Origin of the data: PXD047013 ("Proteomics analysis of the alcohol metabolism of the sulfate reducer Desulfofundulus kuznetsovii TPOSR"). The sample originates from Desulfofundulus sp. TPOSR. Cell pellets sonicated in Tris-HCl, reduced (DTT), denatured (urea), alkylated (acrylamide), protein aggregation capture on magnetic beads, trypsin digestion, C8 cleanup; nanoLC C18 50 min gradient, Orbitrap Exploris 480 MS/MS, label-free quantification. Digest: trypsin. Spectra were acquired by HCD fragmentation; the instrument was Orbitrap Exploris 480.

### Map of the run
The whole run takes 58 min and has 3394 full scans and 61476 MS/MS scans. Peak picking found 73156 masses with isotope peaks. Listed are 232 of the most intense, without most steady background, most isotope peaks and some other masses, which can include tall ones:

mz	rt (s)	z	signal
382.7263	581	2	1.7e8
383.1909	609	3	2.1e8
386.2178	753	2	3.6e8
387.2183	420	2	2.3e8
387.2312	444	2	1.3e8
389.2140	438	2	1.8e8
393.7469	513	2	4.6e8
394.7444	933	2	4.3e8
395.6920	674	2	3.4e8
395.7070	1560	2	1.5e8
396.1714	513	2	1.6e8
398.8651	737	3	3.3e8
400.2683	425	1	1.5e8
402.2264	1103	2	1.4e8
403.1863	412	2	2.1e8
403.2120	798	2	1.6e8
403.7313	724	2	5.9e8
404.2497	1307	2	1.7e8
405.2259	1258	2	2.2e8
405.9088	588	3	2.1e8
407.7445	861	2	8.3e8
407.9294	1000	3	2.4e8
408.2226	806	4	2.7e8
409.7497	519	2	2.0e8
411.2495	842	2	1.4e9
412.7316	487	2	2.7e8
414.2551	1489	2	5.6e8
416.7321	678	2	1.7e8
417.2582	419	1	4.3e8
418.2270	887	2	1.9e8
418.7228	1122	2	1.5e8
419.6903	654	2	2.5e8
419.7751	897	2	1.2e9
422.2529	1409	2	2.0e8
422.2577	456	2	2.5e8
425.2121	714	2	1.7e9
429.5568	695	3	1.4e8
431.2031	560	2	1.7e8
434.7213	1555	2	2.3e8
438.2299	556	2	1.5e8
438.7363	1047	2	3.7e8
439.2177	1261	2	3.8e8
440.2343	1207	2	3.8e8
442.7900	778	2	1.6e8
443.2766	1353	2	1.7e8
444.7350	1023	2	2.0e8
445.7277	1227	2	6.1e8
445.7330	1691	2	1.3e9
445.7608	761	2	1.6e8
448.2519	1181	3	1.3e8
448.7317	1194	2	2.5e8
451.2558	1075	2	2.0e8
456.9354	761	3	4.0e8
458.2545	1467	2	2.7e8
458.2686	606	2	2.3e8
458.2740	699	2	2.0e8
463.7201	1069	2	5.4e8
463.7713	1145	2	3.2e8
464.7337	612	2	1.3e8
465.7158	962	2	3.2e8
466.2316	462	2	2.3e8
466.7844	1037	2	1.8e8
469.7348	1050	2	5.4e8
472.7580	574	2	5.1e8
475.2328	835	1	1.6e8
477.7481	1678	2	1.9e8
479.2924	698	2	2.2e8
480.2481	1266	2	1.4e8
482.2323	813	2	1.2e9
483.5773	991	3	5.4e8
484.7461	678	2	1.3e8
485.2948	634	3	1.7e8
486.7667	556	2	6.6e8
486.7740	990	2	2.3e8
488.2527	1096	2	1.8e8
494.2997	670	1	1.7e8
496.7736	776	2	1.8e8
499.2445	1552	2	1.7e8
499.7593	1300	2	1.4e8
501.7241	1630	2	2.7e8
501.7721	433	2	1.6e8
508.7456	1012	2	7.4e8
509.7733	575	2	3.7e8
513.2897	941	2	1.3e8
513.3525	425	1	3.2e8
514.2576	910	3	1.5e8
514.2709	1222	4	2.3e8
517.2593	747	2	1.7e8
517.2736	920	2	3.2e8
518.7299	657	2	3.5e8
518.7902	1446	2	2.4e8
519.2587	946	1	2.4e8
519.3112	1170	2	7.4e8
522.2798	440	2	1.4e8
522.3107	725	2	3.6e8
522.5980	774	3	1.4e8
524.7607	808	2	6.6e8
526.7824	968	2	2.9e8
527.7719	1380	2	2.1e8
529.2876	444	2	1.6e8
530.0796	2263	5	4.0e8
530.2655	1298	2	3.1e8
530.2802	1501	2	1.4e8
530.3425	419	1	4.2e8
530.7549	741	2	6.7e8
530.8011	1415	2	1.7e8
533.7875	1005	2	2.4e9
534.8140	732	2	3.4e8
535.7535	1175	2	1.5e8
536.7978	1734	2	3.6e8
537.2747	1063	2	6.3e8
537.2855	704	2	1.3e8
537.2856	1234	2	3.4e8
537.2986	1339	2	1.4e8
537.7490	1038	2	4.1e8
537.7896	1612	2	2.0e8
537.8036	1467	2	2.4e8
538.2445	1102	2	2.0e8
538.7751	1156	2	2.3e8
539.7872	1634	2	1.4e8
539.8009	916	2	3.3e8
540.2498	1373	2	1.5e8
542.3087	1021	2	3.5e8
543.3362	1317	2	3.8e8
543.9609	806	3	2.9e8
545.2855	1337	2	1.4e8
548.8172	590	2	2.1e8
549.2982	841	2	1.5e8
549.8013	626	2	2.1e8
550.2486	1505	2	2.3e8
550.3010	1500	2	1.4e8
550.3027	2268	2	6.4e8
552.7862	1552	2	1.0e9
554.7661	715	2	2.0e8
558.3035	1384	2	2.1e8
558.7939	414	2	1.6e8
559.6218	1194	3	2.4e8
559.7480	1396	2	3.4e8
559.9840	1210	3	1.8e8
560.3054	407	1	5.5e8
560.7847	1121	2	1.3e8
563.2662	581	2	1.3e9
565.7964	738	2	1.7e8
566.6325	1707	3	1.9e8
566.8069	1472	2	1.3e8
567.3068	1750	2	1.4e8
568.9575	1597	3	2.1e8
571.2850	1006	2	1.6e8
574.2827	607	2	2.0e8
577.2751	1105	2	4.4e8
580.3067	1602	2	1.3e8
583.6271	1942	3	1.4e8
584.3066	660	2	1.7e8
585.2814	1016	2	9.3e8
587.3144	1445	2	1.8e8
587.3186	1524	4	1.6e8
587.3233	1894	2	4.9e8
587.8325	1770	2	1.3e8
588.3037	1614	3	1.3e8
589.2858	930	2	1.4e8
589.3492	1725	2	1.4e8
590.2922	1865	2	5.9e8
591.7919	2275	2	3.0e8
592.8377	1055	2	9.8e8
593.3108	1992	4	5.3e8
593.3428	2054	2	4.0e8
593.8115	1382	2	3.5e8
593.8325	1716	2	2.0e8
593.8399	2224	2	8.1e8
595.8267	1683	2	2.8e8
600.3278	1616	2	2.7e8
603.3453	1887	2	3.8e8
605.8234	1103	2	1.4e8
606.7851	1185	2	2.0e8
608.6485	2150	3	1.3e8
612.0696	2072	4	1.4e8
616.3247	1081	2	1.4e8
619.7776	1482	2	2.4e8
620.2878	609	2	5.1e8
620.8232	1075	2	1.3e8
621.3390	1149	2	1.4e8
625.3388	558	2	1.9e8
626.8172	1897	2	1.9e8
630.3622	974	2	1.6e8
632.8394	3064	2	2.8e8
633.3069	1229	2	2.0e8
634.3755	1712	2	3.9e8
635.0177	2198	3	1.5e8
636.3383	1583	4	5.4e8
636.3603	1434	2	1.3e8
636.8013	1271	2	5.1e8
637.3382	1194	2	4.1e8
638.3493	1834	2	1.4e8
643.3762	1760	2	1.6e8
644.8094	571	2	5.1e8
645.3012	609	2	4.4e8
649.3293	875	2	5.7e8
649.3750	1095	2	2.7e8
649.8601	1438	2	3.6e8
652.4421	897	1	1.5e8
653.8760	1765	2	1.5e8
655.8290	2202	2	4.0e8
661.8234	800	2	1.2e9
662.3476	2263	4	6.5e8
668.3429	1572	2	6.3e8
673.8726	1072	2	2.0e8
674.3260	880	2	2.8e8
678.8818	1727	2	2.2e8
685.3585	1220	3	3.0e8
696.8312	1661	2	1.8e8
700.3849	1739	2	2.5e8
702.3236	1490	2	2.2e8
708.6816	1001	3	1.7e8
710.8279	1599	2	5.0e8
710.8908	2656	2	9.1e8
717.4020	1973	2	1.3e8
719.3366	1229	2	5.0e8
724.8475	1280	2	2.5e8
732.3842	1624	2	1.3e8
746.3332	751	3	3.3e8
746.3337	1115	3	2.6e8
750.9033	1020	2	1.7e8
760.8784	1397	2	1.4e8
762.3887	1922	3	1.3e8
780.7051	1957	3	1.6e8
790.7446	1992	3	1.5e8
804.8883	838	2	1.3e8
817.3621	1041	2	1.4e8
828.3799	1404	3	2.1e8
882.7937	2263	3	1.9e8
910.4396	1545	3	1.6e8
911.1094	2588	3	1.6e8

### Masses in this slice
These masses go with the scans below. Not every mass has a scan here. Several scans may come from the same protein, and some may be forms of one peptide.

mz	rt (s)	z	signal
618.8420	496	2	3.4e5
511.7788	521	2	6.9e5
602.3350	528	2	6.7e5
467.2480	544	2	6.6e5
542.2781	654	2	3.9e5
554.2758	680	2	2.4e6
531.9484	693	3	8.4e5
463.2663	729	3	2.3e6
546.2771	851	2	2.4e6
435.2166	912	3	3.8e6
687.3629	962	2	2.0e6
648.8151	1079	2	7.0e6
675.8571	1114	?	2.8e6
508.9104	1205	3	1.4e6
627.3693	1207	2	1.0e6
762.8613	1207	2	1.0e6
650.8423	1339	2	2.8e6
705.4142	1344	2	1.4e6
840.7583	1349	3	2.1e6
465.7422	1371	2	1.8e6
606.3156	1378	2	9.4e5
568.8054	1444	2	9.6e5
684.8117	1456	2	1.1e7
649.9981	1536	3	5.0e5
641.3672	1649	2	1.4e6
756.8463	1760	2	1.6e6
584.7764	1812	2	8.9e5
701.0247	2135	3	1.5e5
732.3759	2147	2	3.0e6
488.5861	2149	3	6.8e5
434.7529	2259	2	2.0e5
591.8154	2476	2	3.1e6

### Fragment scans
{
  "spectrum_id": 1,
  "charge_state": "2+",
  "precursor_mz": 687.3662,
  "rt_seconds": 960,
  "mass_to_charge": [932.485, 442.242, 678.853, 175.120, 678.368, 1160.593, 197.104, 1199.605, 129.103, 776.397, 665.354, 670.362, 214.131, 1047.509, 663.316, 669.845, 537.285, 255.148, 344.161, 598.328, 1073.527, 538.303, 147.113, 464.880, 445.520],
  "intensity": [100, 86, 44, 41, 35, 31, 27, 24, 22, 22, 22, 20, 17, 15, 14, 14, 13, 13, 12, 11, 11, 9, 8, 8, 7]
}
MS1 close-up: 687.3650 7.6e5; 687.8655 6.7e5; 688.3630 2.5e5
Candidate: GRLDGVINTSGER (near certain, 99%)
Source protein: acetate--CoA ligase (SAMN02745219_02301, A0A1M6IEE4, Desulfofundulus thermosubterraneus)
Interpreted peaks:
y1: 175.120
y6: 663.316
y7: 776.397
y9: 932.485
y10: 1047.509
y11: 1160.593
b2: 214.131
b4: 442.242
b6: 598.328
b12: 1199.605
y3-NH3: 344.161
b2-NH3: 197.104
precursor-NH3++: 678.853

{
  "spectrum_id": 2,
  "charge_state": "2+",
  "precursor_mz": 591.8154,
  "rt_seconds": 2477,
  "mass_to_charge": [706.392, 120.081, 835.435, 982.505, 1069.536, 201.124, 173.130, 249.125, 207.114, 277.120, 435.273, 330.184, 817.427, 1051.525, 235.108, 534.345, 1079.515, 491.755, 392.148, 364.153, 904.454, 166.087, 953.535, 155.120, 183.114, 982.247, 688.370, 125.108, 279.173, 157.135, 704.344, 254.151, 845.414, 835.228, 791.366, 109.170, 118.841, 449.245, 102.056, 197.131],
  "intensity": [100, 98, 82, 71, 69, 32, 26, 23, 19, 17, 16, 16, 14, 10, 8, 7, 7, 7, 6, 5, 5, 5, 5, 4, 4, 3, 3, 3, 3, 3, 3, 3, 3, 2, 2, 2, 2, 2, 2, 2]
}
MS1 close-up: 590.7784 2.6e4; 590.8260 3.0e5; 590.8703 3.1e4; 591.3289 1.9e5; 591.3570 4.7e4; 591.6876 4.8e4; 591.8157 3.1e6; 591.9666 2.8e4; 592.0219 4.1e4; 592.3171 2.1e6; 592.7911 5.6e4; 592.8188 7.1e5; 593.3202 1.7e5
Candidate: LSFEDGVRLF (near certain, 99%)
Source protein: Aminodeoxyfutalosine synthase (mqnE, A0A1M6J679, Desulfofundulus thermosubterraneus)
Interpreted peaks:
y1: 166.087
y2: 279.173
y3: 435.273
y4: 534.345
y6: 706.392
y7: 835.435
y8: 982.505
y8++: 491.755
y9: 1069.536
b2: 201.124
b8: 904.454
y7-H2O: 817.427
y9-H2O: 1051.525
b2-H2O: 183.114
b3-H2O: 330.184
a2: 173.130
internal SF-CO: 207.114
internal SF: 235.108
internal FE-CO: 249.125
internal FE: 277.120
internal SFE: 364.153
internal FED: 392.148
imm E: 102.056
imm F: 120.081

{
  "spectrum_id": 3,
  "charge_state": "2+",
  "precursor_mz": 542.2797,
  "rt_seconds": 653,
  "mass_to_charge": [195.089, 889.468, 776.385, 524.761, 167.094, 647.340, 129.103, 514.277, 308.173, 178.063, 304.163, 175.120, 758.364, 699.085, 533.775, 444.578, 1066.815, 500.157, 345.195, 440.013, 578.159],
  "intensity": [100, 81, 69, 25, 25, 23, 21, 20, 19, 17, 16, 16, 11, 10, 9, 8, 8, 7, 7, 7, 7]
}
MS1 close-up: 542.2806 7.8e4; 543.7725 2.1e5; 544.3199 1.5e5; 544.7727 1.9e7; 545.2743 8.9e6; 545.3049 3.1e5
Candidate: GHIETIEER (likely, 80%); or GHIETLEER (long shot, 15%)
Leucine and isoleucine cannot be told apart here.
Source protein: Aminodeoxyfutalosine synthase (mqnE, A0A1M6J679, Desulfofundulus thermosubterraneus)
Interpreted peaks, assuming the first:
y1: 175.120
y2: 304.163
y5: 647.340
y6: 776.385
y7: 889.468
b2: 195.089
b3: 308.173
a2: 167.094

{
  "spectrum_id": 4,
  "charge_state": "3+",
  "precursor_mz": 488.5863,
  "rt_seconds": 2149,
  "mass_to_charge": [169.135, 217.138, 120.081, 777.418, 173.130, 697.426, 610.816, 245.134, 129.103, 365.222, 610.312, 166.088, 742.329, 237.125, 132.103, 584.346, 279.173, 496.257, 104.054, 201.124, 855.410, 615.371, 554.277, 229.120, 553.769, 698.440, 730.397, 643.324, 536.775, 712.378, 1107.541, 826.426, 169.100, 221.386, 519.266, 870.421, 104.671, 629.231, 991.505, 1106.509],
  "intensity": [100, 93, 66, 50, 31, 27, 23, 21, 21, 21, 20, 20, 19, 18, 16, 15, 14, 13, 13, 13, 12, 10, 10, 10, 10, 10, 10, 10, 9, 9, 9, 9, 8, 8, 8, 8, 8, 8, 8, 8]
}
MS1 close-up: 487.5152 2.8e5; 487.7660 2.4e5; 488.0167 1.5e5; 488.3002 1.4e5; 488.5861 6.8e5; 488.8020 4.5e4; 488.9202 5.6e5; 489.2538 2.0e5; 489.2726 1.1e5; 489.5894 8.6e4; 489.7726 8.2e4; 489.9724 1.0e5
Candidate: LMLDNFDHIKAF (near certain, 99%)
Source protein: Aminodeoxyfutalosine synthase (mqnE, A0A1M6J679, Desulfofundulus thermosubterraneus)
Interpreted peaks:
y1: 166.088
y2: 237.125
y3: 365.222
y5: 615.371
y6: 730.397
y8: 991.505
y8++: 496.257
y9++: 553.769
y10++: 610.312
b2: 245.134
y6-H2O: 712.378
a2: 217.138
internal LD-CO: 201.124
internal LD: 229.120
imm M: 104.054
imm F: 120.081
y10++ iso1: 610.816

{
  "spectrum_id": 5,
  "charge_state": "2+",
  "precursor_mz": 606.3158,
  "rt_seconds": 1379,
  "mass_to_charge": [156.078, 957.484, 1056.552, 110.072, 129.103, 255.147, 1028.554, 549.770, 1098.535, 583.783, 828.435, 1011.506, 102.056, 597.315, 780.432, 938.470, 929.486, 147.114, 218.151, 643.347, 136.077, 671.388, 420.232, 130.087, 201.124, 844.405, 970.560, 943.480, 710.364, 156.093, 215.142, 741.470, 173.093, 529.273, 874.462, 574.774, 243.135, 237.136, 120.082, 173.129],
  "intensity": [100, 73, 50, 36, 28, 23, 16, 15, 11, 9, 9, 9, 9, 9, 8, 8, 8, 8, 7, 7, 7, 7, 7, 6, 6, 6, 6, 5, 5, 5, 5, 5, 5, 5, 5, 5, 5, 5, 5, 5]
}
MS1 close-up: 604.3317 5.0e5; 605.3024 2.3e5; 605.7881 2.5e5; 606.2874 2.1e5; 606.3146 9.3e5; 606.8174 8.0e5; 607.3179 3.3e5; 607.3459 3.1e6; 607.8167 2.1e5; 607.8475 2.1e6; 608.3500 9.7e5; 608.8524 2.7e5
Candidate: ISGDRWLEVH (near certain, 99%)
Source protein: Aminodeoxyfutalosine synthase (mqnE, A0A1M6J679, Desulfofundulus thermosubterraneus)
Interpreted peaks:
y1: 156.078
y2: 255.147
y6++: 420.232
y8: 1011.506
y9: 1098.535
y9++: 549.770
b2: 201.124
b5: 529.273
b7: 828.435
b8: 957.484
b9: 1056.552
y2-H2O: 237.136
a2: 173.129
a8: 929.486
a9: 1028.554
precursor-H2O++: 597.315
internal LE-CO: 215.142
internal LE: 243.135
imm E: 102.056
imm H: 110.072

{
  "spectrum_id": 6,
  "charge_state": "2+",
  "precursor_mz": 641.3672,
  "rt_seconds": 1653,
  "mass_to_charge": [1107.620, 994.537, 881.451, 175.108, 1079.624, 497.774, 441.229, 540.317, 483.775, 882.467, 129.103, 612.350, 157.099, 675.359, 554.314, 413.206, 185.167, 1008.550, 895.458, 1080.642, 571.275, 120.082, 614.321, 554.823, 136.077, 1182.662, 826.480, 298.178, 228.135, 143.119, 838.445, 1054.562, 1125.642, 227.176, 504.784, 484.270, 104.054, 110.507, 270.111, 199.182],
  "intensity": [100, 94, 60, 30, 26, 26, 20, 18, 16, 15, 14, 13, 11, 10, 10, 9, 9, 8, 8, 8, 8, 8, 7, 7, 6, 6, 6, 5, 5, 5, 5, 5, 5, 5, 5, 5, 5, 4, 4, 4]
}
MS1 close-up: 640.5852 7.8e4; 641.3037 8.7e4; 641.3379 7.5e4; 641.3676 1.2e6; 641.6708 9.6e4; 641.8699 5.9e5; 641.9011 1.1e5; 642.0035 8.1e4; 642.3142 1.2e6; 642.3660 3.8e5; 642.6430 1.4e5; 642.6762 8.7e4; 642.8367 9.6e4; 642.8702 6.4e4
Candidate: VGAEVRPGDILVG (near certain, 99%)
Source protein: DNA-directed RNA polymerase subunit beta (rpoB, A0A1M6LZP6, Desulfofundulus thermosubterraneus)
Interpreted peaks:
y2: 175.108
y8: 826.480
y11: 1125.642
y12: 1182.662
b2: 157.099
b3: 228.135
b6: 612.350
b9: 881.451
b9++: 441.229
b10: 994.537
b10++: 497.774
b11: 1107.620
b11++: 554.314
a2: 129.103
a11: 1079.624
internal IL-CO: 199.182
internal IL: 227.176
internal PGD: 270.111

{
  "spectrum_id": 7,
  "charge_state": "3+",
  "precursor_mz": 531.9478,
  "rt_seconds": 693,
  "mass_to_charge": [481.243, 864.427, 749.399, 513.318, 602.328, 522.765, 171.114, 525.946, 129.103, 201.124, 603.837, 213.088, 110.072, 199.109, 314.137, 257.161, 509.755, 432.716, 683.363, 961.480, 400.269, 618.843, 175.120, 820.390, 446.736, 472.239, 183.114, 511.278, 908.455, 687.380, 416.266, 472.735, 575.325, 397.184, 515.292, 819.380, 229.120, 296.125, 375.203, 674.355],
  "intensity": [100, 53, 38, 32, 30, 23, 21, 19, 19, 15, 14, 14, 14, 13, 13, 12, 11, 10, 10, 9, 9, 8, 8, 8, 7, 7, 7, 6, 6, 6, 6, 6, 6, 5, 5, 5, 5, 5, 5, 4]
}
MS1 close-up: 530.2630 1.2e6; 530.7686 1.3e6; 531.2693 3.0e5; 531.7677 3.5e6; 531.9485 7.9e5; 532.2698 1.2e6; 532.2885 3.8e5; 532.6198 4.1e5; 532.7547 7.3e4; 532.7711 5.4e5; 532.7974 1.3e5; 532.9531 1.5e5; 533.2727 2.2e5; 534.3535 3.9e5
Candidate: EVESKLEEHPAVAR (near certain, 99%)
Source protein: acetate--CoA ligase (SAMN02745219_02301, A0A1M6IEE4, Desulfofundulus thermosubterraneus)
Interpreted peaks:
y1: 175.120
y4: 416.266
y5: 513.318
y5++: 257.161
y8: 908.455
y9++: 511.278
y10++: 575.325
y11++: 618.843
y12++: 683.363
b2: 229.120
b8++: 472.735
y12-H2O++: 674.355
a2: 201.124
precursor-H2O+++: 525.946
imm H: 110.072

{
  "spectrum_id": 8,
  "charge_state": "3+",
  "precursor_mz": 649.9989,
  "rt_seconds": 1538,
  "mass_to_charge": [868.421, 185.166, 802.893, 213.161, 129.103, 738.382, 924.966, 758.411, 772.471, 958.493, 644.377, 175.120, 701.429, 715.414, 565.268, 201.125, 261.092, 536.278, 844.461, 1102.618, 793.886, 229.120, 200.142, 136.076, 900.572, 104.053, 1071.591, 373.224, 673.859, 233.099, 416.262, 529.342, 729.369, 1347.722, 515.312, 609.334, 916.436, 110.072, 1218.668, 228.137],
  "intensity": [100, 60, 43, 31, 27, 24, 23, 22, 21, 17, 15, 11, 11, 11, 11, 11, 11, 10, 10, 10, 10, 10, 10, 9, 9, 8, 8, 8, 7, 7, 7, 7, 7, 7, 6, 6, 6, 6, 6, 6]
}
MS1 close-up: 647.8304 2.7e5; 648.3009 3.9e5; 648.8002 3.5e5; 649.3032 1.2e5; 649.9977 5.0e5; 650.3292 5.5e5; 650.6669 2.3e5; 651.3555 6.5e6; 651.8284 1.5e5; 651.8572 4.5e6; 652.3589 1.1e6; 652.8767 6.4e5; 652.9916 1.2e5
Candidate: VLMEEEDSDKATALLQR (near certain, 99%)
Source protein: Predicted nucleic acid-binding protein, contains PIN domain (SAMN02745219_03487, A0A1M6MNL7, Desulfofundulus thermosubterraneus)
Interpreted peaks:
y1: 175.120
y3: 416.262
y4: 529.342
y6: 701.429
y7: 772.471
y8: 900.572
y10: 1102.618
y11++: 609.334
y12++: 673.859
y13++: 738.382
y14++: 802.893
y15++: 868.421
y16++: 924.966
b2: 213.161
y13-H2O++: 729.369
y14-H2O++: 793.886
y16-NH3++: 916.436
a2: 185.166
internal KA: 200.142
internal ME: 261.092
imm M: 104.053

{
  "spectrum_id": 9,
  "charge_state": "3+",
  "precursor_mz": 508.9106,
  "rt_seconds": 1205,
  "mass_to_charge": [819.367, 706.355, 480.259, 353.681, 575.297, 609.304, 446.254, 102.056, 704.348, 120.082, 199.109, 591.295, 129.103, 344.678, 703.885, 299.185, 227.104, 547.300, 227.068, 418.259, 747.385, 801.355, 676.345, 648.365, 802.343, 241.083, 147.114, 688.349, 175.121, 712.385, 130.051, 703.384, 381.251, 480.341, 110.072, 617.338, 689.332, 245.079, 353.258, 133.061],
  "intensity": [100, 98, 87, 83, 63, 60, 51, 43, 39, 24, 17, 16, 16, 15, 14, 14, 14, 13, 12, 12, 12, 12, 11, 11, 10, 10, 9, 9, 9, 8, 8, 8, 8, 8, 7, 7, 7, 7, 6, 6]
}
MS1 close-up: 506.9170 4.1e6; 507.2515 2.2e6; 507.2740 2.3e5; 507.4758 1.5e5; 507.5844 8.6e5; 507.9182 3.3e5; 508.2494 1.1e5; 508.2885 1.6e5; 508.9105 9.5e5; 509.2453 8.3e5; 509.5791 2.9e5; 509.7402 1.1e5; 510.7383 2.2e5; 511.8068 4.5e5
Candidate: RAAFEEDPEGFTR (near certain, 99%)
Source protein: Mg-protoporphyrin IX chelatase (SAMN02745219_01188, A0A1M6EGB9, Desulfofundulus thermosubterraneus)
Interpreted peaks:
y1: 175.121
y4: 480.259
y5: 609.304
y6: 706.355
y6++: 353.681
b3: 299.185
b4: 446.254
b5: 575.297
b7: 819.367
y5-H2O: 591.295
y6-H2O: 688.349
y6-NH3: 689.332
y6-H2O++: 344.678
b7-H2O: 801.355
b7-NH3: 802.343
a4: 418.259
a5: 547.300
internal PE-CO: 199.109
internal ED-H2O: 227.068
internal PE: 227.104
internal ED: 245.079
imm E: 102.056
imm F: 120.082

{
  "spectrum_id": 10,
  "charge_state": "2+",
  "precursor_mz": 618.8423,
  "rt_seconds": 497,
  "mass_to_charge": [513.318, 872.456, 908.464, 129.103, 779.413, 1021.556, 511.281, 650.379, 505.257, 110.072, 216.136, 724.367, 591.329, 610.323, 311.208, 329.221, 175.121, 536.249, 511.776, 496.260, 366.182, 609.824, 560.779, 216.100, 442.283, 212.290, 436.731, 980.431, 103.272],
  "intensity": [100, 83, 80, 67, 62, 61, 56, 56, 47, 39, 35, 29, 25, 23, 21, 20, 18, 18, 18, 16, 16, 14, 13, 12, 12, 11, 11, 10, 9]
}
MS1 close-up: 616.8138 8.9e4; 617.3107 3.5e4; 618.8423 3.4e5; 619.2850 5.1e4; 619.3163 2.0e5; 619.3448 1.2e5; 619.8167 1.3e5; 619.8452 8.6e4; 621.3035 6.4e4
Against scan 7, the neutral mass is about 357.15 Da lighter. The peaks in common include that scan's y1, y5, y8 and y9++.
Candidate: SKLEEHPAVAR (near certain, 99%)
Source protein: acetate--CoA ligase (SAMN02745219_02301, A0A1M6IEE4, Desulfofundulus thermosubterraneus)
Interpreted peaks:
y1: 175.121
y5: 513.318
y6: 650.379
y7: 779.413
y8: 908.464
y9: 1021.556
y9++: 511.281
b2: 216.136
b3: 329.221
b6: 724.367
b9++: 496.260
b3-H2O: 311.208
precursor-NH3++: 610.323
imm H: 110.072

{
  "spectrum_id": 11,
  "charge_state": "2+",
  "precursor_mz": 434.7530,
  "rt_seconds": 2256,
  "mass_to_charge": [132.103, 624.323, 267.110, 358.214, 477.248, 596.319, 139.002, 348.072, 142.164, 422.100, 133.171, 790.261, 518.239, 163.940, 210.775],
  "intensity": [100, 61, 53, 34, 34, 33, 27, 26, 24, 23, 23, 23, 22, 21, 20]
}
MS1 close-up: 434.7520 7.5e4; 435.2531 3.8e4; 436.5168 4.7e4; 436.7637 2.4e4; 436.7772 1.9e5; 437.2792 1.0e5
Candidate: EHPLFIL (very likely, 95%)
Source protein: acetate--CoA ligase (SAMN02745219_02301, A0A1M6IEE4, Desulfofundulus thermosubterraneus)
Interpreted peaks:
y1: 132.103
b2: 267.110
b4: 477.248
b5: 624.323
a5: 596.319
internal PLF: 358.214

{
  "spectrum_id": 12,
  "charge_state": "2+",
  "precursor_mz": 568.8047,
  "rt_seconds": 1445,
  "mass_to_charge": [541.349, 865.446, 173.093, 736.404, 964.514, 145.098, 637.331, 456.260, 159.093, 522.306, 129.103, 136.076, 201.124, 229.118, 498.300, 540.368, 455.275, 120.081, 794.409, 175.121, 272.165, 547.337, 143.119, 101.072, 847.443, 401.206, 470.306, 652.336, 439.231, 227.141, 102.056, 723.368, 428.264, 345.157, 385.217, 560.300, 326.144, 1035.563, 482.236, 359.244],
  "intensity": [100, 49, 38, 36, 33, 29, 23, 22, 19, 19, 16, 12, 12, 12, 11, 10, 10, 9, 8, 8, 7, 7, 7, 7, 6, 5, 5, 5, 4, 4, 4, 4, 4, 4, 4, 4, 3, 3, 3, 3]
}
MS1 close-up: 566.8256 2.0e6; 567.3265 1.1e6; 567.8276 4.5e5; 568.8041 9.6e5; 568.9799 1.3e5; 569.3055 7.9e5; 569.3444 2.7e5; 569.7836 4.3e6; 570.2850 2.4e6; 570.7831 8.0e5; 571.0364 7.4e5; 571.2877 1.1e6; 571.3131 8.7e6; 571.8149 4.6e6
Candidate: TAVEVDYLAR (near certain, 99%)
Source protein: Aminodeoxyfutalosine synthase (mqnE, A0A1M6J679, Desulfofundulus thermosubterraneus)
Interpreted peaks:
y1: 175.121
y3: 359.244
y4: 522.306
y5: 637.331
y6: 736.404
y7: 865.446
y8: 964.514
y9: 1035.563
b2: 173.093
b3: 272.165
b4: 401.206
y7-H2O: 847.443
a2: 145.098
precursor-NH3++: 560.300
internal VE-CO: 201.124
internal VE: 229.118
imm E: 102.056
imm Y: 136.076

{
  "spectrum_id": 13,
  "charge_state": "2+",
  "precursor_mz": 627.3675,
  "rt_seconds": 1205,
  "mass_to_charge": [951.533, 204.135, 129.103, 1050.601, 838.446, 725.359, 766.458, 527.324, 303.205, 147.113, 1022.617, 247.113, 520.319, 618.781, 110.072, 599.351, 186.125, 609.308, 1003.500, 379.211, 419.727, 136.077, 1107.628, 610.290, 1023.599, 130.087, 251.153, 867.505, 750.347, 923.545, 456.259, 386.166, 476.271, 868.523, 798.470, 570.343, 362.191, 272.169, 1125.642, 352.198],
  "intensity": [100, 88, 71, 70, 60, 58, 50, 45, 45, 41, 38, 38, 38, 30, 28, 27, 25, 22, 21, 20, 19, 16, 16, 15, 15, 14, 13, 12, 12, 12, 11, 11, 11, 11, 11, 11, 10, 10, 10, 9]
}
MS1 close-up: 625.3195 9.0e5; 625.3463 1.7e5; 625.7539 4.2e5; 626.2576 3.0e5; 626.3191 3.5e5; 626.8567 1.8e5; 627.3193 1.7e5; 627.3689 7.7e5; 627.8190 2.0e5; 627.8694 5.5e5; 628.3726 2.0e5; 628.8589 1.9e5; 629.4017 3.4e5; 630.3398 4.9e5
Candidate: AEVRPGDILVGK (near certain, 99%)
Source protein: DNA-directed RNA polymerase subunit beta (rpoB, A0A1M6LZP6, Desulfofundulus thermosubterraneus)
Interpreted peaks:
y1: 147.113
y2: 204.135
y3: 303.205
y8: 798.470
y10++: 527.324
b4: 456.259
b7: 725.359
b8: 838.446
b8++: 419.727
b9: 951.533
b9++: 476.271
b10: 1050.601
b11: 1107.628
y1-H2O: 129.103
y1-NH3: 130.087
y2-H2O: 186.125

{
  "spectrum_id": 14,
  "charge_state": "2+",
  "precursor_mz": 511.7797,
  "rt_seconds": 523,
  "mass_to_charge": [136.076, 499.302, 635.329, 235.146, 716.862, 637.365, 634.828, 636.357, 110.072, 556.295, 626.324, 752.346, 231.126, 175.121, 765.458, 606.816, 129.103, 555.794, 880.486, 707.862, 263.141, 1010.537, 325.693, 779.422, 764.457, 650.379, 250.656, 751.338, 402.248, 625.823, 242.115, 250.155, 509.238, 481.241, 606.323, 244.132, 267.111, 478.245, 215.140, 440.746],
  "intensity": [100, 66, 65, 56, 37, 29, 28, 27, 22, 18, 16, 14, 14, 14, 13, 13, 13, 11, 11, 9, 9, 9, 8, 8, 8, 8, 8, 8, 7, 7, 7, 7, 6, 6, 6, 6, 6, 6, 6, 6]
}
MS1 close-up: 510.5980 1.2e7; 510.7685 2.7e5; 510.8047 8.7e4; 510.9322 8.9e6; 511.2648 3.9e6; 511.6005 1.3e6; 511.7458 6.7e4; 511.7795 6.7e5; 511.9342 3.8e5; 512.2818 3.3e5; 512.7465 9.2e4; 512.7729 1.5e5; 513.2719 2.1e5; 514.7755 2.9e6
Candidate: LEEHPAVAR picked at isotope +1 (likely, 75%)
Source protein: acetate--CoA ligase (SAMN02745219_02301, A0A1M6IEE4, Desulfofundulus thermosubterraneus), if the peptide is right
Interpreted peaks:
y1: 175.121
y6: 650.379
y6++: 325.693
y7: 779.422
b4: 509.238
a2: 215.140
a4: 481.241
imm H: 110.072

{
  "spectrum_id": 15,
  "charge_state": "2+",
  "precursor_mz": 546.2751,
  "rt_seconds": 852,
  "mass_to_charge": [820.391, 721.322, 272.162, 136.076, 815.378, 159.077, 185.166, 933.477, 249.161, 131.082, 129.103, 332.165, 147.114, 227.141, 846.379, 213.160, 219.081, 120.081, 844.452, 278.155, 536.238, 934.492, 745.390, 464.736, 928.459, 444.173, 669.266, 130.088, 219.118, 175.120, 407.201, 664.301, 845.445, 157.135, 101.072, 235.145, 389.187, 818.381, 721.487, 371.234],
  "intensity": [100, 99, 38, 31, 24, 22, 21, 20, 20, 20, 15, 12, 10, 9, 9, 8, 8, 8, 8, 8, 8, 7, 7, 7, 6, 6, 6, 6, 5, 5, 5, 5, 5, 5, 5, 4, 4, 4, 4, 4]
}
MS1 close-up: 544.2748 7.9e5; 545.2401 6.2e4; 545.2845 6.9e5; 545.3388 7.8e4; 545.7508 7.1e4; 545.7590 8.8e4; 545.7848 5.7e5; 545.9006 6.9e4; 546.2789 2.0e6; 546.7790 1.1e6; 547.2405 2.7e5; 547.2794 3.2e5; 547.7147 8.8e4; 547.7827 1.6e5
Candidate: SAIVGQEEMK (near certain, 99%)
Source protein: Mg-protoporphyrin IX chelatase (SAMN02745219_01188, A0A1M6EGB9, Desulfofundulus thermosubterraneus)
Interpreted peaks:
y1: 147.114
y2: 278.155
y3: 407.201
y4: 536.238
y5: 664.301
y6: 721.322
y7: 820.391
y8: 933.477
b2: 159.077
b3: 272.162
b4: 371.234
y1-H2O: 129.103
y1-NH3: 130.088
y3-H2O: 389.187
a2: 131.082
internal IV-CO: 185.166
internal IV: 213.160
internal GQEE: 444.173
imm Q: 101.072

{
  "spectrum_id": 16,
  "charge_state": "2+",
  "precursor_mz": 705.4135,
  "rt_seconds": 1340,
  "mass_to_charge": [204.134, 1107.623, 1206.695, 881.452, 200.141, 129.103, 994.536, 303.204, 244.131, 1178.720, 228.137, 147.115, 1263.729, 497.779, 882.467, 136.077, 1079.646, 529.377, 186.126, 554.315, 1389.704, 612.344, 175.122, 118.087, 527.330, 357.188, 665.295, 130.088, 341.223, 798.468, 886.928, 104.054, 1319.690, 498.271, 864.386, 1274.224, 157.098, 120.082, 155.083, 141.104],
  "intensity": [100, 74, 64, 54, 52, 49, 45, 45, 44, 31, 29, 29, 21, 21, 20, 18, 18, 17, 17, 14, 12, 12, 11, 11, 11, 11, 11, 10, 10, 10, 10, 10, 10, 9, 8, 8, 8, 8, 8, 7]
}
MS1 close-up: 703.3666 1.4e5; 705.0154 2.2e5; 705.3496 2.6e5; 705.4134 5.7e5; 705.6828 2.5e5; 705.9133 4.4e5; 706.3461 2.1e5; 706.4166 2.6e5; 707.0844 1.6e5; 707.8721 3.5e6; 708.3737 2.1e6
Against scan 6, the neutral mass is about 128.09 Da heavier. Recurring here: that scan's b2, b3, b6, b9, b10, b10++, b11 and b11++. Shifted by that mass: that scan's y2 to 303.204 (y3 here).
Candidate: VGAEVRPGDILVGK (near certain, 99%)
Source protein: DNA-directed RNA polymerase subunit beta (rpoB, A0A1M6LZP6, Desulfofundulus thermosubterraneus)
Interpreted peaks:
y1: 147.115
y2: 204.134
y3: 303.204
y5: 529.377
y8: 798.468
y10++: 527.330
b2: 157.098
b3: 228.137
b6: 612.344
b9: 881.452
b10: 994.536
b10++: 497.779
b11: 1107.623
b11++: 554.315
b12: 1206.695
b13: 1263.729
y1-NH3: 130.088
y2-H2O: 186.126
a2: 129.103
a3: 200.141
internal PG: 155.083

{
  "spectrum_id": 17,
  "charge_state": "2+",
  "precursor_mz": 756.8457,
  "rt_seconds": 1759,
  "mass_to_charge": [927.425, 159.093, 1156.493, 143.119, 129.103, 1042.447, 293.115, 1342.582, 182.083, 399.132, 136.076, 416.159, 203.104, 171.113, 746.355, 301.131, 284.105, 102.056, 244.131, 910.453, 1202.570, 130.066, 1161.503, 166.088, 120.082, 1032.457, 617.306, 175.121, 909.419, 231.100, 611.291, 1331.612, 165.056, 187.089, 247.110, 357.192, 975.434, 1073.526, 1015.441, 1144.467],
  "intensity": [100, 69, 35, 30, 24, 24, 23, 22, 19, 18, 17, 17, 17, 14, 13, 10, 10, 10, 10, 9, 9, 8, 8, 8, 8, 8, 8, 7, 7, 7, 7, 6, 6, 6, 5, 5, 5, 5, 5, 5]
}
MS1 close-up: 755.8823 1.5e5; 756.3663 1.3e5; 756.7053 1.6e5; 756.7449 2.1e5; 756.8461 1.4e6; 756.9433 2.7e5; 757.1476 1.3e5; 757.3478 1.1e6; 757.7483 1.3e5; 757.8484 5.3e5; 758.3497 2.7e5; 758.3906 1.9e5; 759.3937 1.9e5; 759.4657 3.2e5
Candidate: AVWNDPARYEEY (near certain, 99%)
Source protein: acetate--CoA ligase (SAMN02745219_02301, A0A1M6IEE4, Desulfofundulus thermosubterraneus)
Interpreted peaks:
y1: 182.083
y7: 927.425
y8: 1042.447
y9: 1156.493
y10: 1342.582
b2: 171.113
b3: 357.192
b8: 910.453
b9: 1073.526
b10: 1202.570
b11: 1331.612
y2-H2O: 293.115
y7-H2O: 909.419
a2: 143.119
internal WN: 301.131
internal WND: 416.159
internal PARYE: 617.306
internal PARYEE: 746.355
imm E: 102.056
imm Y: 136.076
imm W: 159.093

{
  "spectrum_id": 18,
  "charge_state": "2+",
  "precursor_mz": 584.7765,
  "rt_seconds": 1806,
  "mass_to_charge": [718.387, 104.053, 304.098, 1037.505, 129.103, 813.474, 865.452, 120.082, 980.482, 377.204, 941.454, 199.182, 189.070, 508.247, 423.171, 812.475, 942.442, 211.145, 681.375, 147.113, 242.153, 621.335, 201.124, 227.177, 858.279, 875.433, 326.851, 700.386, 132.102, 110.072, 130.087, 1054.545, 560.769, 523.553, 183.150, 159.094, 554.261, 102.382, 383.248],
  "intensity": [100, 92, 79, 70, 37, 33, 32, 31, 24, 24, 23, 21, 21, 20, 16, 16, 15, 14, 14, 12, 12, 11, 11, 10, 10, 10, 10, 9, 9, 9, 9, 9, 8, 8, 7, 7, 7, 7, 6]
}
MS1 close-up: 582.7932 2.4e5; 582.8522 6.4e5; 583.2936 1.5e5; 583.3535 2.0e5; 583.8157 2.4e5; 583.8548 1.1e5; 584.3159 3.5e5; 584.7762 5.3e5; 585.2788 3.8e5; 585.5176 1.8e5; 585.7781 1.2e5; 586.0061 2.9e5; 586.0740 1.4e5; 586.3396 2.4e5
Candidate: MGDFPLMTEK (near certain, 99%)
Source protein: DNA-directed RNA polymerase subunit beta (rpoB, A0A1M6LZP6, Desulfofundulus thermosubterraneus)
Interpreted peaks:
y1: 147.113
y3: 377.204
y4: 508.247
y5: 621.335
y6: 718.387
y7: 865.452
y8: 980.482
y9: 1037.505
b2: 189.070
b3: 304.098
y1-H2O: 129.103
y1-NH3: 130.087
internal PL-CO: 183.150
internal PL: 211.145
imm M: 104.053
imm F: 120.082

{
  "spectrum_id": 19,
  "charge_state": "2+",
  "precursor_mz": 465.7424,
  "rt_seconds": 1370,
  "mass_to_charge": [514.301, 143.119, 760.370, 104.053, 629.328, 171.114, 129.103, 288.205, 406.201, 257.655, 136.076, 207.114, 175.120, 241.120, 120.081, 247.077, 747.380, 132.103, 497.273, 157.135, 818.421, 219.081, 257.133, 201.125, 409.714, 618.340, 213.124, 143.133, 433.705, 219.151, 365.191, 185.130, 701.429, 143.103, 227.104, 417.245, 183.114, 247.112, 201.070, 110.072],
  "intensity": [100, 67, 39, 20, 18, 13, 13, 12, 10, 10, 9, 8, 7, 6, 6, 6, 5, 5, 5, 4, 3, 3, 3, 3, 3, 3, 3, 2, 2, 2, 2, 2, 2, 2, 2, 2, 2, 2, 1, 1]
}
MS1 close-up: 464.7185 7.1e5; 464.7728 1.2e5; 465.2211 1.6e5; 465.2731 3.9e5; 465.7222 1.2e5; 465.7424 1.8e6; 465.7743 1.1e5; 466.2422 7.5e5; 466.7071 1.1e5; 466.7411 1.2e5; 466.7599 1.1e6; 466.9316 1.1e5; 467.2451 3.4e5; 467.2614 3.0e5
Candidate: GIMDPELR (near certain, 99%)
Source protein: Mg-protoporphyrin IX chelatase (SAMN02745219_01188, A0A1M6EGB9, Desulfofundulus thermosubterraneus)
Interpreted peaks:
y1: 175.120
y2: 288.205
y3: 417.245
y4: 514.301
y4++: 257.655
y5: 629.328
y6: 760.370
b2: 171.114
y4-NH3: 497.273
a2: 143.119
internal MD-CO: 219.081
internal PE: 227.104
internal MD: 247.077
imm M: 104.053

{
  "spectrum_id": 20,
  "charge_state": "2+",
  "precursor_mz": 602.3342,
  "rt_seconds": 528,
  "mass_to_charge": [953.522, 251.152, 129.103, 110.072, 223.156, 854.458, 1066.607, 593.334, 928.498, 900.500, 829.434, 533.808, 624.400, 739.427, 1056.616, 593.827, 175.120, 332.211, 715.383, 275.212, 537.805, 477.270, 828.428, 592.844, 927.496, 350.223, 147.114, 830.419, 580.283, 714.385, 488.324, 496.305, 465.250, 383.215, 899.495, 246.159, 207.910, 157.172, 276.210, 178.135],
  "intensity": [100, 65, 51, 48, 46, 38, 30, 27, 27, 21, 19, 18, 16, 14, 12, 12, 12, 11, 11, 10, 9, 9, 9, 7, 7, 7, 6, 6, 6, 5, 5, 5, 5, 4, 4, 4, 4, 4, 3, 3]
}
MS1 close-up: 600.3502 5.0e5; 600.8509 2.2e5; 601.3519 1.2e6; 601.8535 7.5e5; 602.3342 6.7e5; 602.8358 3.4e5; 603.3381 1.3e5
Candidate: HLVDDKIHAR (near certain, 99%)
Source protein: DNA-directed RNA polymerase subunit beta (rpoB, A0A1M6LZP6, Desulfofundulus thermosubterraneus)
Interpreted peaks:
y1: 175.120
y2: 246.159
y3: 383.215
y4: 496.305
y5: 624.400
y6: 739.427
y7: 854.458
y8: 953.522
y8++: 477.270
y9: 1066.607
y9++: 533.808
b2: 251.152
b3: 350.223
b4: 465.250
b5: 580.283
b3-H2O: 332.211
a2: 223.156
precursor-H2O++: 593.334
precursor-NH3++: 593.827
imm H: 110.072

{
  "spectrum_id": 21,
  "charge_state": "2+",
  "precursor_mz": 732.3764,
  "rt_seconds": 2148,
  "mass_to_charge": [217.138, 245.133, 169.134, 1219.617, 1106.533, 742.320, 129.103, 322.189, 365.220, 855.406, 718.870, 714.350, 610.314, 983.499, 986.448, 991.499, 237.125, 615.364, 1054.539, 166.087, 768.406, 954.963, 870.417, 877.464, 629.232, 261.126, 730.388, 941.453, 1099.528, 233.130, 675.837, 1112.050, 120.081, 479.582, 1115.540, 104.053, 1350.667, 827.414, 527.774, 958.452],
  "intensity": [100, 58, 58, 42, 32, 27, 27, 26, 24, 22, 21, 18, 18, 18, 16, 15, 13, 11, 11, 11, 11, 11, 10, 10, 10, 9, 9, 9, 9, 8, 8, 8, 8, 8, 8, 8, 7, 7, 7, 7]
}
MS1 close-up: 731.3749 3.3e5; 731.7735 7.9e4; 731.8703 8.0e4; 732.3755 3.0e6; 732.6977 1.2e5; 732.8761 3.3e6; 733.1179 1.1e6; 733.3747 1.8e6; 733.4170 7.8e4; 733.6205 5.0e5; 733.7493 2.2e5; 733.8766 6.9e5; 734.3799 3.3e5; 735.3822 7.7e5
The same neutral mass as scan 4, at another charge and at about the same time. Shared peaks include that scan's b2, y1, y2, y3, y5, y6, y8 and y10++.
Candidate: LMLDNFDHIKAF (near certain, 99%)
Source protein: Aminodeoxyfutalosine synthase (mqnE, A0A1M6J679, Desulfofundulus thermosubterraneus)
Interpreted peaks:
y1: 166.087
y2: 237.125
y3: 365.220
y5: 615.364
y6: 730.388
y7: 877.464
y8: 991.499
y9: 1106.533
y10: 1219.617
y10++: 610.314
y11: 1350.667
y11++: 675.837
b2: 245.133
b8: 986.448
b9: 1099.528
a2: 217.138
a8: 958.452
imm M: 104.053
imm F: 120.081

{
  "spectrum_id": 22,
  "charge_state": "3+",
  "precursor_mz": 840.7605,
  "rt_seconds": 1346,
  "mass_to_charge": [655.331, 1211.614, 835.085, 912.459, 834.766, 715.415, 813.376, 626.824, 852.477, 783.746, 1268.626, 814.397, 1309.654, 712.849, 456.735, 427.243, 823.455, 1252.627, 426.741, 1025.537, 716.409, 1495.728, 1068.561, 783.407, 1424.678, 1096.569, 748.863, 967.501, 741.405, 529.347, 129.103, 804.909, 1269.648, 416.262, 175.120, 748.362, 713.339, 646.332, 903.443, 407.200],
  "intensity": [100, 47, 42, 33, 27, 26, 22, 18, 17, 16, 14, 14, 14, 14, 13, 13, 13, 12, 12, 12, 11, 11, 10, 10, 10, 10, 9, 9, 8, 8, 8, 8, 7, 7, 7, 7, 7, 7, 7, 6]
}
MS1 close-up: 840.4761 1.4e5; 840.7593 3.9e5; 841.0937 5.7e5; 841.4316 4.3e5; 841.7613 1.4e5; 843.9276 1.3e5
Candidate: GDRVEAGQVIADGPSTDHGELALGR (near certain, 99%)
Source protein: DNA-directed RNA polymerase subunit beta (rpoB, A0A1M6LZP6, Desulfofundulus thermosubterraneus)
Interpreted peaks:
y1: 175.120
y4: 416.262
y5: 529.347
y7: 715.415
y8: 852.477
y8++: 426.741
y9: 967.501
y10: 1068.561
y12: 1252.627
y12++: 626.824
y13: 1309.654
y13++: 655.331
y14: 1424.678
y14++: 712.849
y15: 1495.728
y15++: 748.362
y16++: 804.909
y23+++: 783.407
b8: 813.376
b8++: 407.200
b9: 912.459
b9++: 456.735
b10: 1025.537
b11: 1096.569
b12: 1211.614
b13: 1268.626
b18++: 903.443
y13-H2O++: 646.332
precursor-H2O+++: 834.766
precursor-NH3+++: 835.085
y8++ iso1: 427.243
y15++ iso1: 748.863
y23+++ iso1: 783.746

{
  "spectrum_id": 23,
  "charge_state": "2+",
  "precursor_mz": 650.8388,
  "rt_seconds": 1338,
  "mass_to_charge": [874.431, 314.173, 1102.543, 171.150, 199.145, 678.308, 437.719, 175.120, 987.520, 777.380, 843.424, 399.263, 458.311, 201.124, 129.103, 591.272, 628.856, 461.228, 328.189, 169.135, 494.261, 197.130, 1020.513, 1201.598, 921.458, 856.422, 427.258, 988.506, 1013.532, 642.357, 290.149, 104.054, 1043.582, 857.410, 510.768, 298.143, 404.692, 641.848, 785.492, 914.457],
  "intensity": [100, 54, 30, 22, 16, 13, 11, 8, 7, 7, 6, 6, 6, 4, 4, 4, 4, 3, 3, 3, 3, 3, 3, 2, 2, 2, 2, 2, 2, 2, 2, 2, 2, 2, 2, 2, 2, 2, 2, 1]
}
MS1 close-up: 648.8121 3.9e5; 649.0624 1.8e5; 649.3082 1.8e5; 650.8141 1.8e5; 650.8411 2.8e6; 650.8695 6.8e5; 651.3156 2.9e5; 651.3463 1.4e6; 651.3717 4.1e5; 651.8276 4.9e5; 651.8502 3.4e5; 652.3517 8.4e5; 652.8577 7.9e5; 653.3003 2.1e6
Candidate: VVDLPVSATEDR (very likely, 90%)
Source protein: Mg-protoporphyrin IX chelatase (SAMN02745219_01188, A0A1M6EGB9, Desulfofundulus thermosubterraneus)
Interpreted peaks:
y1: 175.120
y2: 290.149
y5: 591.272
y6: 678.308
y7: 777.380
y8: 874.431
y8++: 437.719
y9: 987.520
y9++: 494.261
y10: 1102.543
b2: 199.145
b3: 314.173
b4: 427.258
y8-H2O: 856.422
y8-NH3: 857.410
a2: 171.150
a4: 399.263
internal PV-CO: 169.135
internal PV: 197.130
internal VDL: 328.189

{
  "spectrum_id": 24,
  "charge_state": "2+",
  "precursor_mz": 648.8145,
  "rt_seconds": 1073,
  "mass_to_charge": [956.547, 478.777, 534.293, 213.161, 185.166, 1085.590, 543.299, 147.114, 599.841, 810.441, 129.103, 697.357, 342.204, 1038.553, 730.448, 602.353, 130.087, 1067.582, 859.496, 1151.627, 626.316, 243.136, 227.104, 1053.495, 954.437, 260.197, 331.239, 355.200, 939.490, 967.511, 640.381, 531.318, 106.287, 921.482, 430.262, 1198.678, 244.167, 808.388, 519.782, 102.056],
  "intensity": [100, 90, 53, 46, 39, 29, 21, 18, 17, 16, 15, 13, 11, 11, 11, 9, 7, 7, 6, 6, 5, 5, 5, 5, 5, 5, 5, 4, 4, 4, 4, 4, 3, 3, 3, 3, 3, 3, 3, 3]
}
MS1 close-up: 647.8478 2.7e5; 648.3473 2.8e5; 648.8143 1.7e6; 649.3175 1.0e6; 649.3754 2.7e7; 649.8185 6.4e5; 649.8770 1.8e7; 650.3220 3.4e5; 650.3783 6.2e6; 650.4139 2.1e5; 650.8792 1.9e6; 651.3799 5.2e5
Candidate: DKVDYMDVSPK (likely, 80%)
Source protein: DNA-directed RNA polymerase subunit beta (rpoB, A0A1M6LZP6, Desulfofundulus thermosubterraneus), if the peptide is right
Interpreted peaks:
y1: 147.114
y2: 244.167
y4: 430.262
y8: 954.437
y9: 1053.495
y1-H2O: 129.103
y1-NH3: 130.087
b2-NH3: 227.104

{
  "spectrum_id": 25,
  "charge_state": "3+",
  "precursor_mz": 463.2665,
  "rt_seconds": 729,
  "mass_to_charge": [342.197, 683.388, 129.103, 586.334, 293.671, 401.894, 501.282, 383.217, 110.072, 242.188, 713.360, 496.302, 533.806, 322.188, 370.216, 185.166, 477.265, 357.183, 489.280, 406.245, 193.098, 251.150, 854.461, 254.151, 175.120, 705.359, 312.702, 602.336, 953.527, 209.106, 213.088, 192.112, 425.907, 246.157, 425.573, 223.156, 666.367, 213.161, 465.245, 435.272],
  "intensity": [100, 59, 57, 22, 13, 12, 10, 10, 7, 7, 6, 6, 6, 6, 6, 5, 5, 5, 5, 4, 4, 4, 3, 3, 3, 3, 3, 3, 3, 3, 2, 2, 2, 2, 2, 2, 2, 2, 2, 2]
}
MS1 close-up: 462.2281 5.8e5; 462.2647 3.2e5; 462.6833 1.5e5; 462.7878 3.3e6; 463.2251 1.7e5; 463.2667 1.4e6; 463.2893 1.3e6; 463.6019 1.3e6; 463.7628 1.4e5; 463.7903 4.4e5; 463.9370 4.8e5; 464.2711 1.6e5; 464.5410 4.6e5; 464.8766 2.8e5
Compared with scan 20, this peptide measures about 184.12 Da heavier. Shared peaks include that scan's y1, y2, y3, y4, y7, y8, y8++ and y9++. Moved by the same mass: that scan's b2 to 435.272 (b4 here).
Candidate: LAHLVDDKIHAR (near certain, 99%)
Source protein: DNA-directed RNA polymerase subunit beta (rpoB, A0A1M6LZP6, Desulfofundulus thermosubterraneus)
Interpreted peaks:
y1: 175.120
y2: 246.157
y3: 383.217
y3++: 192.112
y4: 496.302
y5++: 312.702
y6++: 370.216
y7: 854.461
y8: 953.527
y8++: 477.265
y9++: 533.806
y10++: 602.336
y10+++: 401.894
y11+++: 425.573
b3: 322.188
b4: 435.272
imm H: 110.072
y11+++ iso1: 425.907

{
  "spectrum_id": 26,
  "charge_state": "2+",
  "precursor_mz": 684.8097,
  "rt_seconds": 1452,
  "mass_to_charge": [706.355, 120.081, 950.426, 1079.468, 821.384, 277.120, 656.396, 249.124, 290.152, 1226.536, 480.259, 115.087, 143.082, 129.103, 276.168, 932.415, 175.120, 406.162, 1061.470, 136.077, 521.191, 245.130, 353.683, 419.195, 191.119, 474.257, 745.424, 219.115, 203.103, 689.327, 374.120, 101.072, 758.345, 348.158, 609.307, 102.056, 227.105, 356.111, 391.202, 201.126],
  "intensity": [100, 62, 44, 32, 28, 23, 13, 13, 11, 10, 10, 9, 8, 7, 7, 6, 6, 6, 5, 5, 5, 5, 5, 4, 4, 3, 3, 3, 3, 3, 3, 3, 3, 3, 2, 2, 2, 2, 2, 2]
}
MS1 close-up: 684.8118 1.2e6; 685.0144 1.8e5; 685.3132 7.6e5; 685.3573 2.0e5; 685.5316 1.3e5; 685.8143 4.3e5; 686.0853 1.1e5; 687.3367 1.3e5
Against scan 9, the neutral mass is about 156.11 Da lighter. Recurring here: scan 9's y1, y4, y5, y6 and y6++. Shifted by that mass: scan 9's b3 to 143.082 (b2 here), b4 to 290.152 (b3 here), b5 to 419.195 (b4 here).
Candidate: AAFEEDPEGFTR (near certain, 99%)
Source protein: Mg-protoporphyrin IX chelatase (SAMN02745219_01188, A0A1M6EGB9, Desulfofundulus thermosubterraneus)
Interpreted peaks:
y1: 175.120
y2: 276.168
y4: 480.259
y5: 609.307
y6: 706.355
y6++: 353.683
y7: 821.384
y8: 950.426
y9: 1079.468
y10: 1226.536
b2: 143.082
b3: 290.152
b4: 419.195
y6-NH3: 689.327
y8-H2O: 932.415
a2: 115.087
a4: 391.202
internal AF-CO: 191.119
internal AF: 219.115
internal PE: 227.105
internal FT: 249.124
internal FE: 277.120
internal AFE: 348.158
internal EED-H2O: 356.111
internal EED: 374.120
internal FEE: 406.162
internal FEED: 521.191
imm E: 102.056
imm F: 120.081

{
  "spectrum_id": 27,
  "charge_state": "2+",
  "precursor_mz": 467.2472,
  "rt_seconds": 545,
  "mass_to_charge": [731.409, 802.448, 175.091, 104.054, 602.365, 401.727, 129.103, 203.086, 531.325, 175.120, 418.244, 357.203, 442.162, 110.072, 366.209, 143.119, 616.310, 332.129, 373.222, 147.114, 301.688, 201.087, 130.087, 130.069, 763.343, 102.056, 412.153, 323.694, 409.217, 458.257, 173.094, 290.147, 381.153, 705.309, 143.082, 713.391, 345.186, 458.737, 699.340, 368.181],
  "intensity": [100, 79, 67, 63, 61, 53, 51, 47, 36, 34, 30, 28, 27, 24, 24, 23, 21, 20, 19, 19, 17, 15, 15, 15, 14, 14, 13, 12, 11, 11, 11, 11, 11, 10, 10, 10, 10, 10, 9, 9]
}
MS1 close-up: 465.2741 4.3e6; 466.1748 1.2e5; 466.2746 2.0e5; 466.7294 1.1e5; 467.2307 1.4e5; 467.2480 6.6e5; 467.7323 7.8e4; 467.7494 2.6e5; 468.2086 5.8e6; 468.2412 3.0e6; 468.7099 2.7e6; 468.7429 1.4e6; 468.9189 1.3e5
Candidate: MAEALKDR (near certain, 99%)
Source protein: acetate--CoA ligase (SAMN02745219_02301, A0A1M6IEE4, Desulfofundulus thermosubterraneus)
Interpreted peaks:
y1: 175.120
y2: 290.147
y3: 418.244
y4: 531.325
y5: 602.365
y5++: 301.688
y6: 731.409
y6++: 366.209
y7: 802.448
y7++: 401.727
b2: 203.086
b3: 332.129
y6-H2O: 713.391
y6-H2O++: 357.203
a2: 175.091
precursor-NH3++: 458.737
internal AE-CO: 173.094
internal AE: 201.087
imm E: 102.056
imm M: 104.054

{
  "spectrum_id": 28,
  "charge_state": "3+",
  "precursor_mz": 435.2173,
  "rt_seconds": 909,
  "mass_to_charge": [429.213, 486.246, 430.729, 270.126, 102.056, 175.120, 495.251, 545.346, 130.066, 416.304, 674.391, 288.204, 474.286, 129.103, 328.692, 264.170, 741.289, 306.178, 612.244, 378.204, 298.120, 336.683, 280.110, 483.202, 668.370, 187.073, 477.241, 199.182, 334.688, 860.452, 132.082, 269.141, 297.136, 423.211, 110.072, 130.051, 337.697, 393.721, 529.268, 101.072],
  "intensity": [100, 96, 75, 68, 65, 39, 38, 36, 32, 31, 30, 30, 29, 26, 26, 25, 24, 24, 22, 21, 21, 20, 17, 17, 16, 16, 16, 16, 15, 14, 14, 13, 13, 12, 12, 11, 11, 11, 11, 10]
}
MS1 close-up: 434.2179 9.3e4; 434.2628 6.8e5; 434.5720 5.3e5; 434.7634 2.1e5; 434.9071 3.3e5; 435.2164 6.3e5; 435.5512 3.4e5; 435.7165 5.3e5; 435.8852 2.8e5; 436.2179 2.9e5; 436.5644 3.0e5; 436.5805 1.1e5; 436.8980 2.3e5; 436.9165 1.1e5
Candidate: QWEGEEEKLR (near certain, 99%)
Source protein: Mg-protoporphyrin IX chelatase (SAMN02745219_01188, A0A1M6EGB9, Desulfofundulus thermosubterraneus)
Interpreted peaks:
y1: 175.120
y2: 288.204
y3: 416.304
y4: 545.346
y5: 674.391
y5++: 337.697
y7: 860.452
y7++: 430.729
y8++: 495.251
y4-H2O++: 264.170
y5-H2O++: 328.692
y8-H2O++: 486.246
b2-H2O: 297.136
b2-NH3: 298.120
b4-H2O: 483.202
b5-H2O: 612.244
b6-H2O: 741.289
a1: 101.072
precursor-H2O+++: 429.213
internal EG: 187.073
imm E: 102.056

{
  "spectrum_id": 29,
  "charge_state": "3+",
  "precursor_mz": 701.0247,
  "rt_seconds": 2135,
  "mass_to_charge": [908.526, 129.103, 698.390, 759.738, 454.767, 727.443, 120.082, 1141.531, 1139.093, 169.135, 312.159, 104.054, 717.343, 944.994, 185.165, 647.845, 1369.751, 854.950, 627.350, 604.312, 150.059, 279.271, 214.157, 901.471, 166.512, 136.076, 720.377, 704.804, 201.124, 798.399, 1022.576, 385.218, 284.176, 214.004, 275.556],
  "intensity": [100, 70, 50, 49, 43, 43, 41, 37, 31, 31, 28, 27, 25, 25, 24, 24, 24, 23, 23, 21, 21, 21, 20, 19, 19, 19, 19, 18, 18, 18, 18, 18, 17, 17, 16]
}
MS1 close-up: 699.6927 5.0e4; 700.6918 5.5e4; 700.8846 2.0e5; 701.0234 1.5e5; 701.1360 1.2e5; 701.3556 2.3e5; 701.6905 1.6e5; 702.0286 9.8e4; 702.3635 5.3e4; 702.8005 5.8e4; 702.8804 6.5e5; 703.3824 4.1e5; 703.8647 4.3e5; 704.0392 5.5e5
Candidate: QLSQFMDQTNPLAELTHK (very likely, 90%)
Source protein: DNA-directed RNA polymerase subunit beta (rpoB, A0A1M6LZP6, Desulfofundulus thermosubterraneus)
Interpreted peaks:
y2: 284.176
y3: 385.218
y5: 627.350
y6: 698.390
y8: 908.526
y8++: 454.767
y9: 1022.576
b5: 604.312
y1-H2O: 129.103
b3-NH3: 312.159
b6-H2O: 717.343
a2: 214.157
internal LS: 201.124
imm M: 104.054
imm F: 120.082

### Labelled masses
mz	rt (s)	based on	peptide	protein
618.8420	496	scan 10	SKLEEHPAVAR	acetate--CoA ligase (A0A1M6IEE4)
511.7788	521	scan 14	LEEHPAVAR picked at isotope +1 (uncertain)	acetate--CoA ligase (A0A1M6IEE4), if the peptide is right
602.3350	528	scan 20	HLVDDKIHAR	rpoB
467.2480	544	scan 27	MAEALKDR	acetate--CoA ligase (A0A1M6IEE4)
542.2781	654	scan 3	GHIETIEER (I or L uncertain)	mqnE
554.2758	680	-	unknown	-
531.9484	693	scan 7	EVESKLEEHPAVAR	acetate--CoA ligase (A0A1M6IEE4)
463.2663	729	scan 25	LAHLVDDKIHAR	rpoB
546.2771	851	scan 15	SAIVGQEEMK	Mg-protoporphyrin IX chelatase (A0A1M6EGB9)
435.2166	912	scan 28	QWEGEEEKLR	Mg-protoporphyrin IX chelatase (A0A1M6EGB9)
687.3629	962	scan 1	GRLDGVINTSGER	acetate--CoA ligase (A0A1M6IEE4)
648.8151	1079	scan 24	DKVDYMDVSPK (uncertain)	rpoB, if the peptide is right
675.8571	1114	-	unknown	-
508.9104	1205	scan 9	RAAFEEDPEGFTR	Mg-protoporphyrin IX chelatase (A0A1M6EGB9)
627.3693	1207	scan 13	AEVRPGDILVGK	rpoB
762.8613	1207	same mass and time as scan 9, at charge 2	RAAFEEDPEGFTR	Mg-protoporphyrin IX chelatase (A0A1M6EGB9)
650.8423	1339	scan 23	VVDLPVSATEDR	Mg-protoporphyrin IX chelatase (A0A1M6EGB9)
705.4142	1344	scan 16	VGAEVRPGDILVGK	rpoB
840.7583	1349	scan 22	GDRVEAGQVIADGPSTDHGELALGR	rpoB
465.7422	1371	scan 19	GIMDPELR	Mg-protoporphyrin IX chelatase (A0A1M6EGB9)
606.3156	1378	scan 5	ISGDRWLEVH	mqnE
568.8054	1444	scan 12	TAVEVDYLAR	mqnE
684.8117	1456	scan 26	AAFEEDPEGFTR	Mg-protoporphyrin IX chelatase (A0A1M6EGB9)
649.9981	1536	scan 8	VLMEEEDSDKATALLQR	Predicted nucleic acid-binding protein, contains PIN domain (A0A1M6MNL7)
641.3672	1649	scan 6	VGAEVRPGDILVG	rpoB
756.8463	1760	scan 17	AVWNDPARYEEY	acetate--CoA ligase (A0A1M6IEE4)
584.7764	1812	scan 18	MGDFPLMTEK	rpoB
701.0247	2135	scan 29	QLSQFMDQTNPLAELTHK	rpoB
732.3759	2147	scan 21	LMLDNFDHIKAF	mqnE
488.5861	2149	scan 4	LMLDNFDHIKAF	mqnE
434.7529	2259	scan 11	EHPLFIL	acetate--CoA ligase (A0A1M6IEE4)
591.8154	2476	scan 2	LSFEDGVRLF	mqnE

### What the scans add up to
- Scans 1, 7, 10, 11, 17 and 27: 6 peptides of acetate--CoA ligase (SAMN02745219_02301, A0A1M6IEE4, Desulfofundulus thermosubterraneus). These scans cover residues 131-138, 201-207, 413-424, 449-461 and 466-479 of its 560 residues. Scan 14 may belong here too.
- Scans 2, 3, 4, 5, 12 and 21: 5 peptides of Aminodeoxyfutalosine synthase (mqnE, A0A1M6J679, Desulfofundulus thermosubterraneus). These scans cover residues 23-32, 146-155, 197-206, 223-231 and 285-296 of its 368 residues.
- Scans 6, 13, 16, 18, 20, 22, 25 and 29: 8 peptides of DNA-directed RNA polymerase subunit beta (rpoB, A0A1M6LZP6, Desulfofundulus thermosubterraneus). These scans cover residues 110-119, 402-419, 661-685, 760-773 and 968-979 of its 1151 residues. Scan 24 may belong here too.
- Scans 9, 15, 19, 23, 26 and 28: 6 peptides of Mg-protoporphyrin IX chelatase (SAMN02745219_01188, A0A1M6EGB9, Desulfofundulus thermosubterraneus). These scans cover residues 8-17, 97-108, 208-215 and 222-244 of its 355 residues.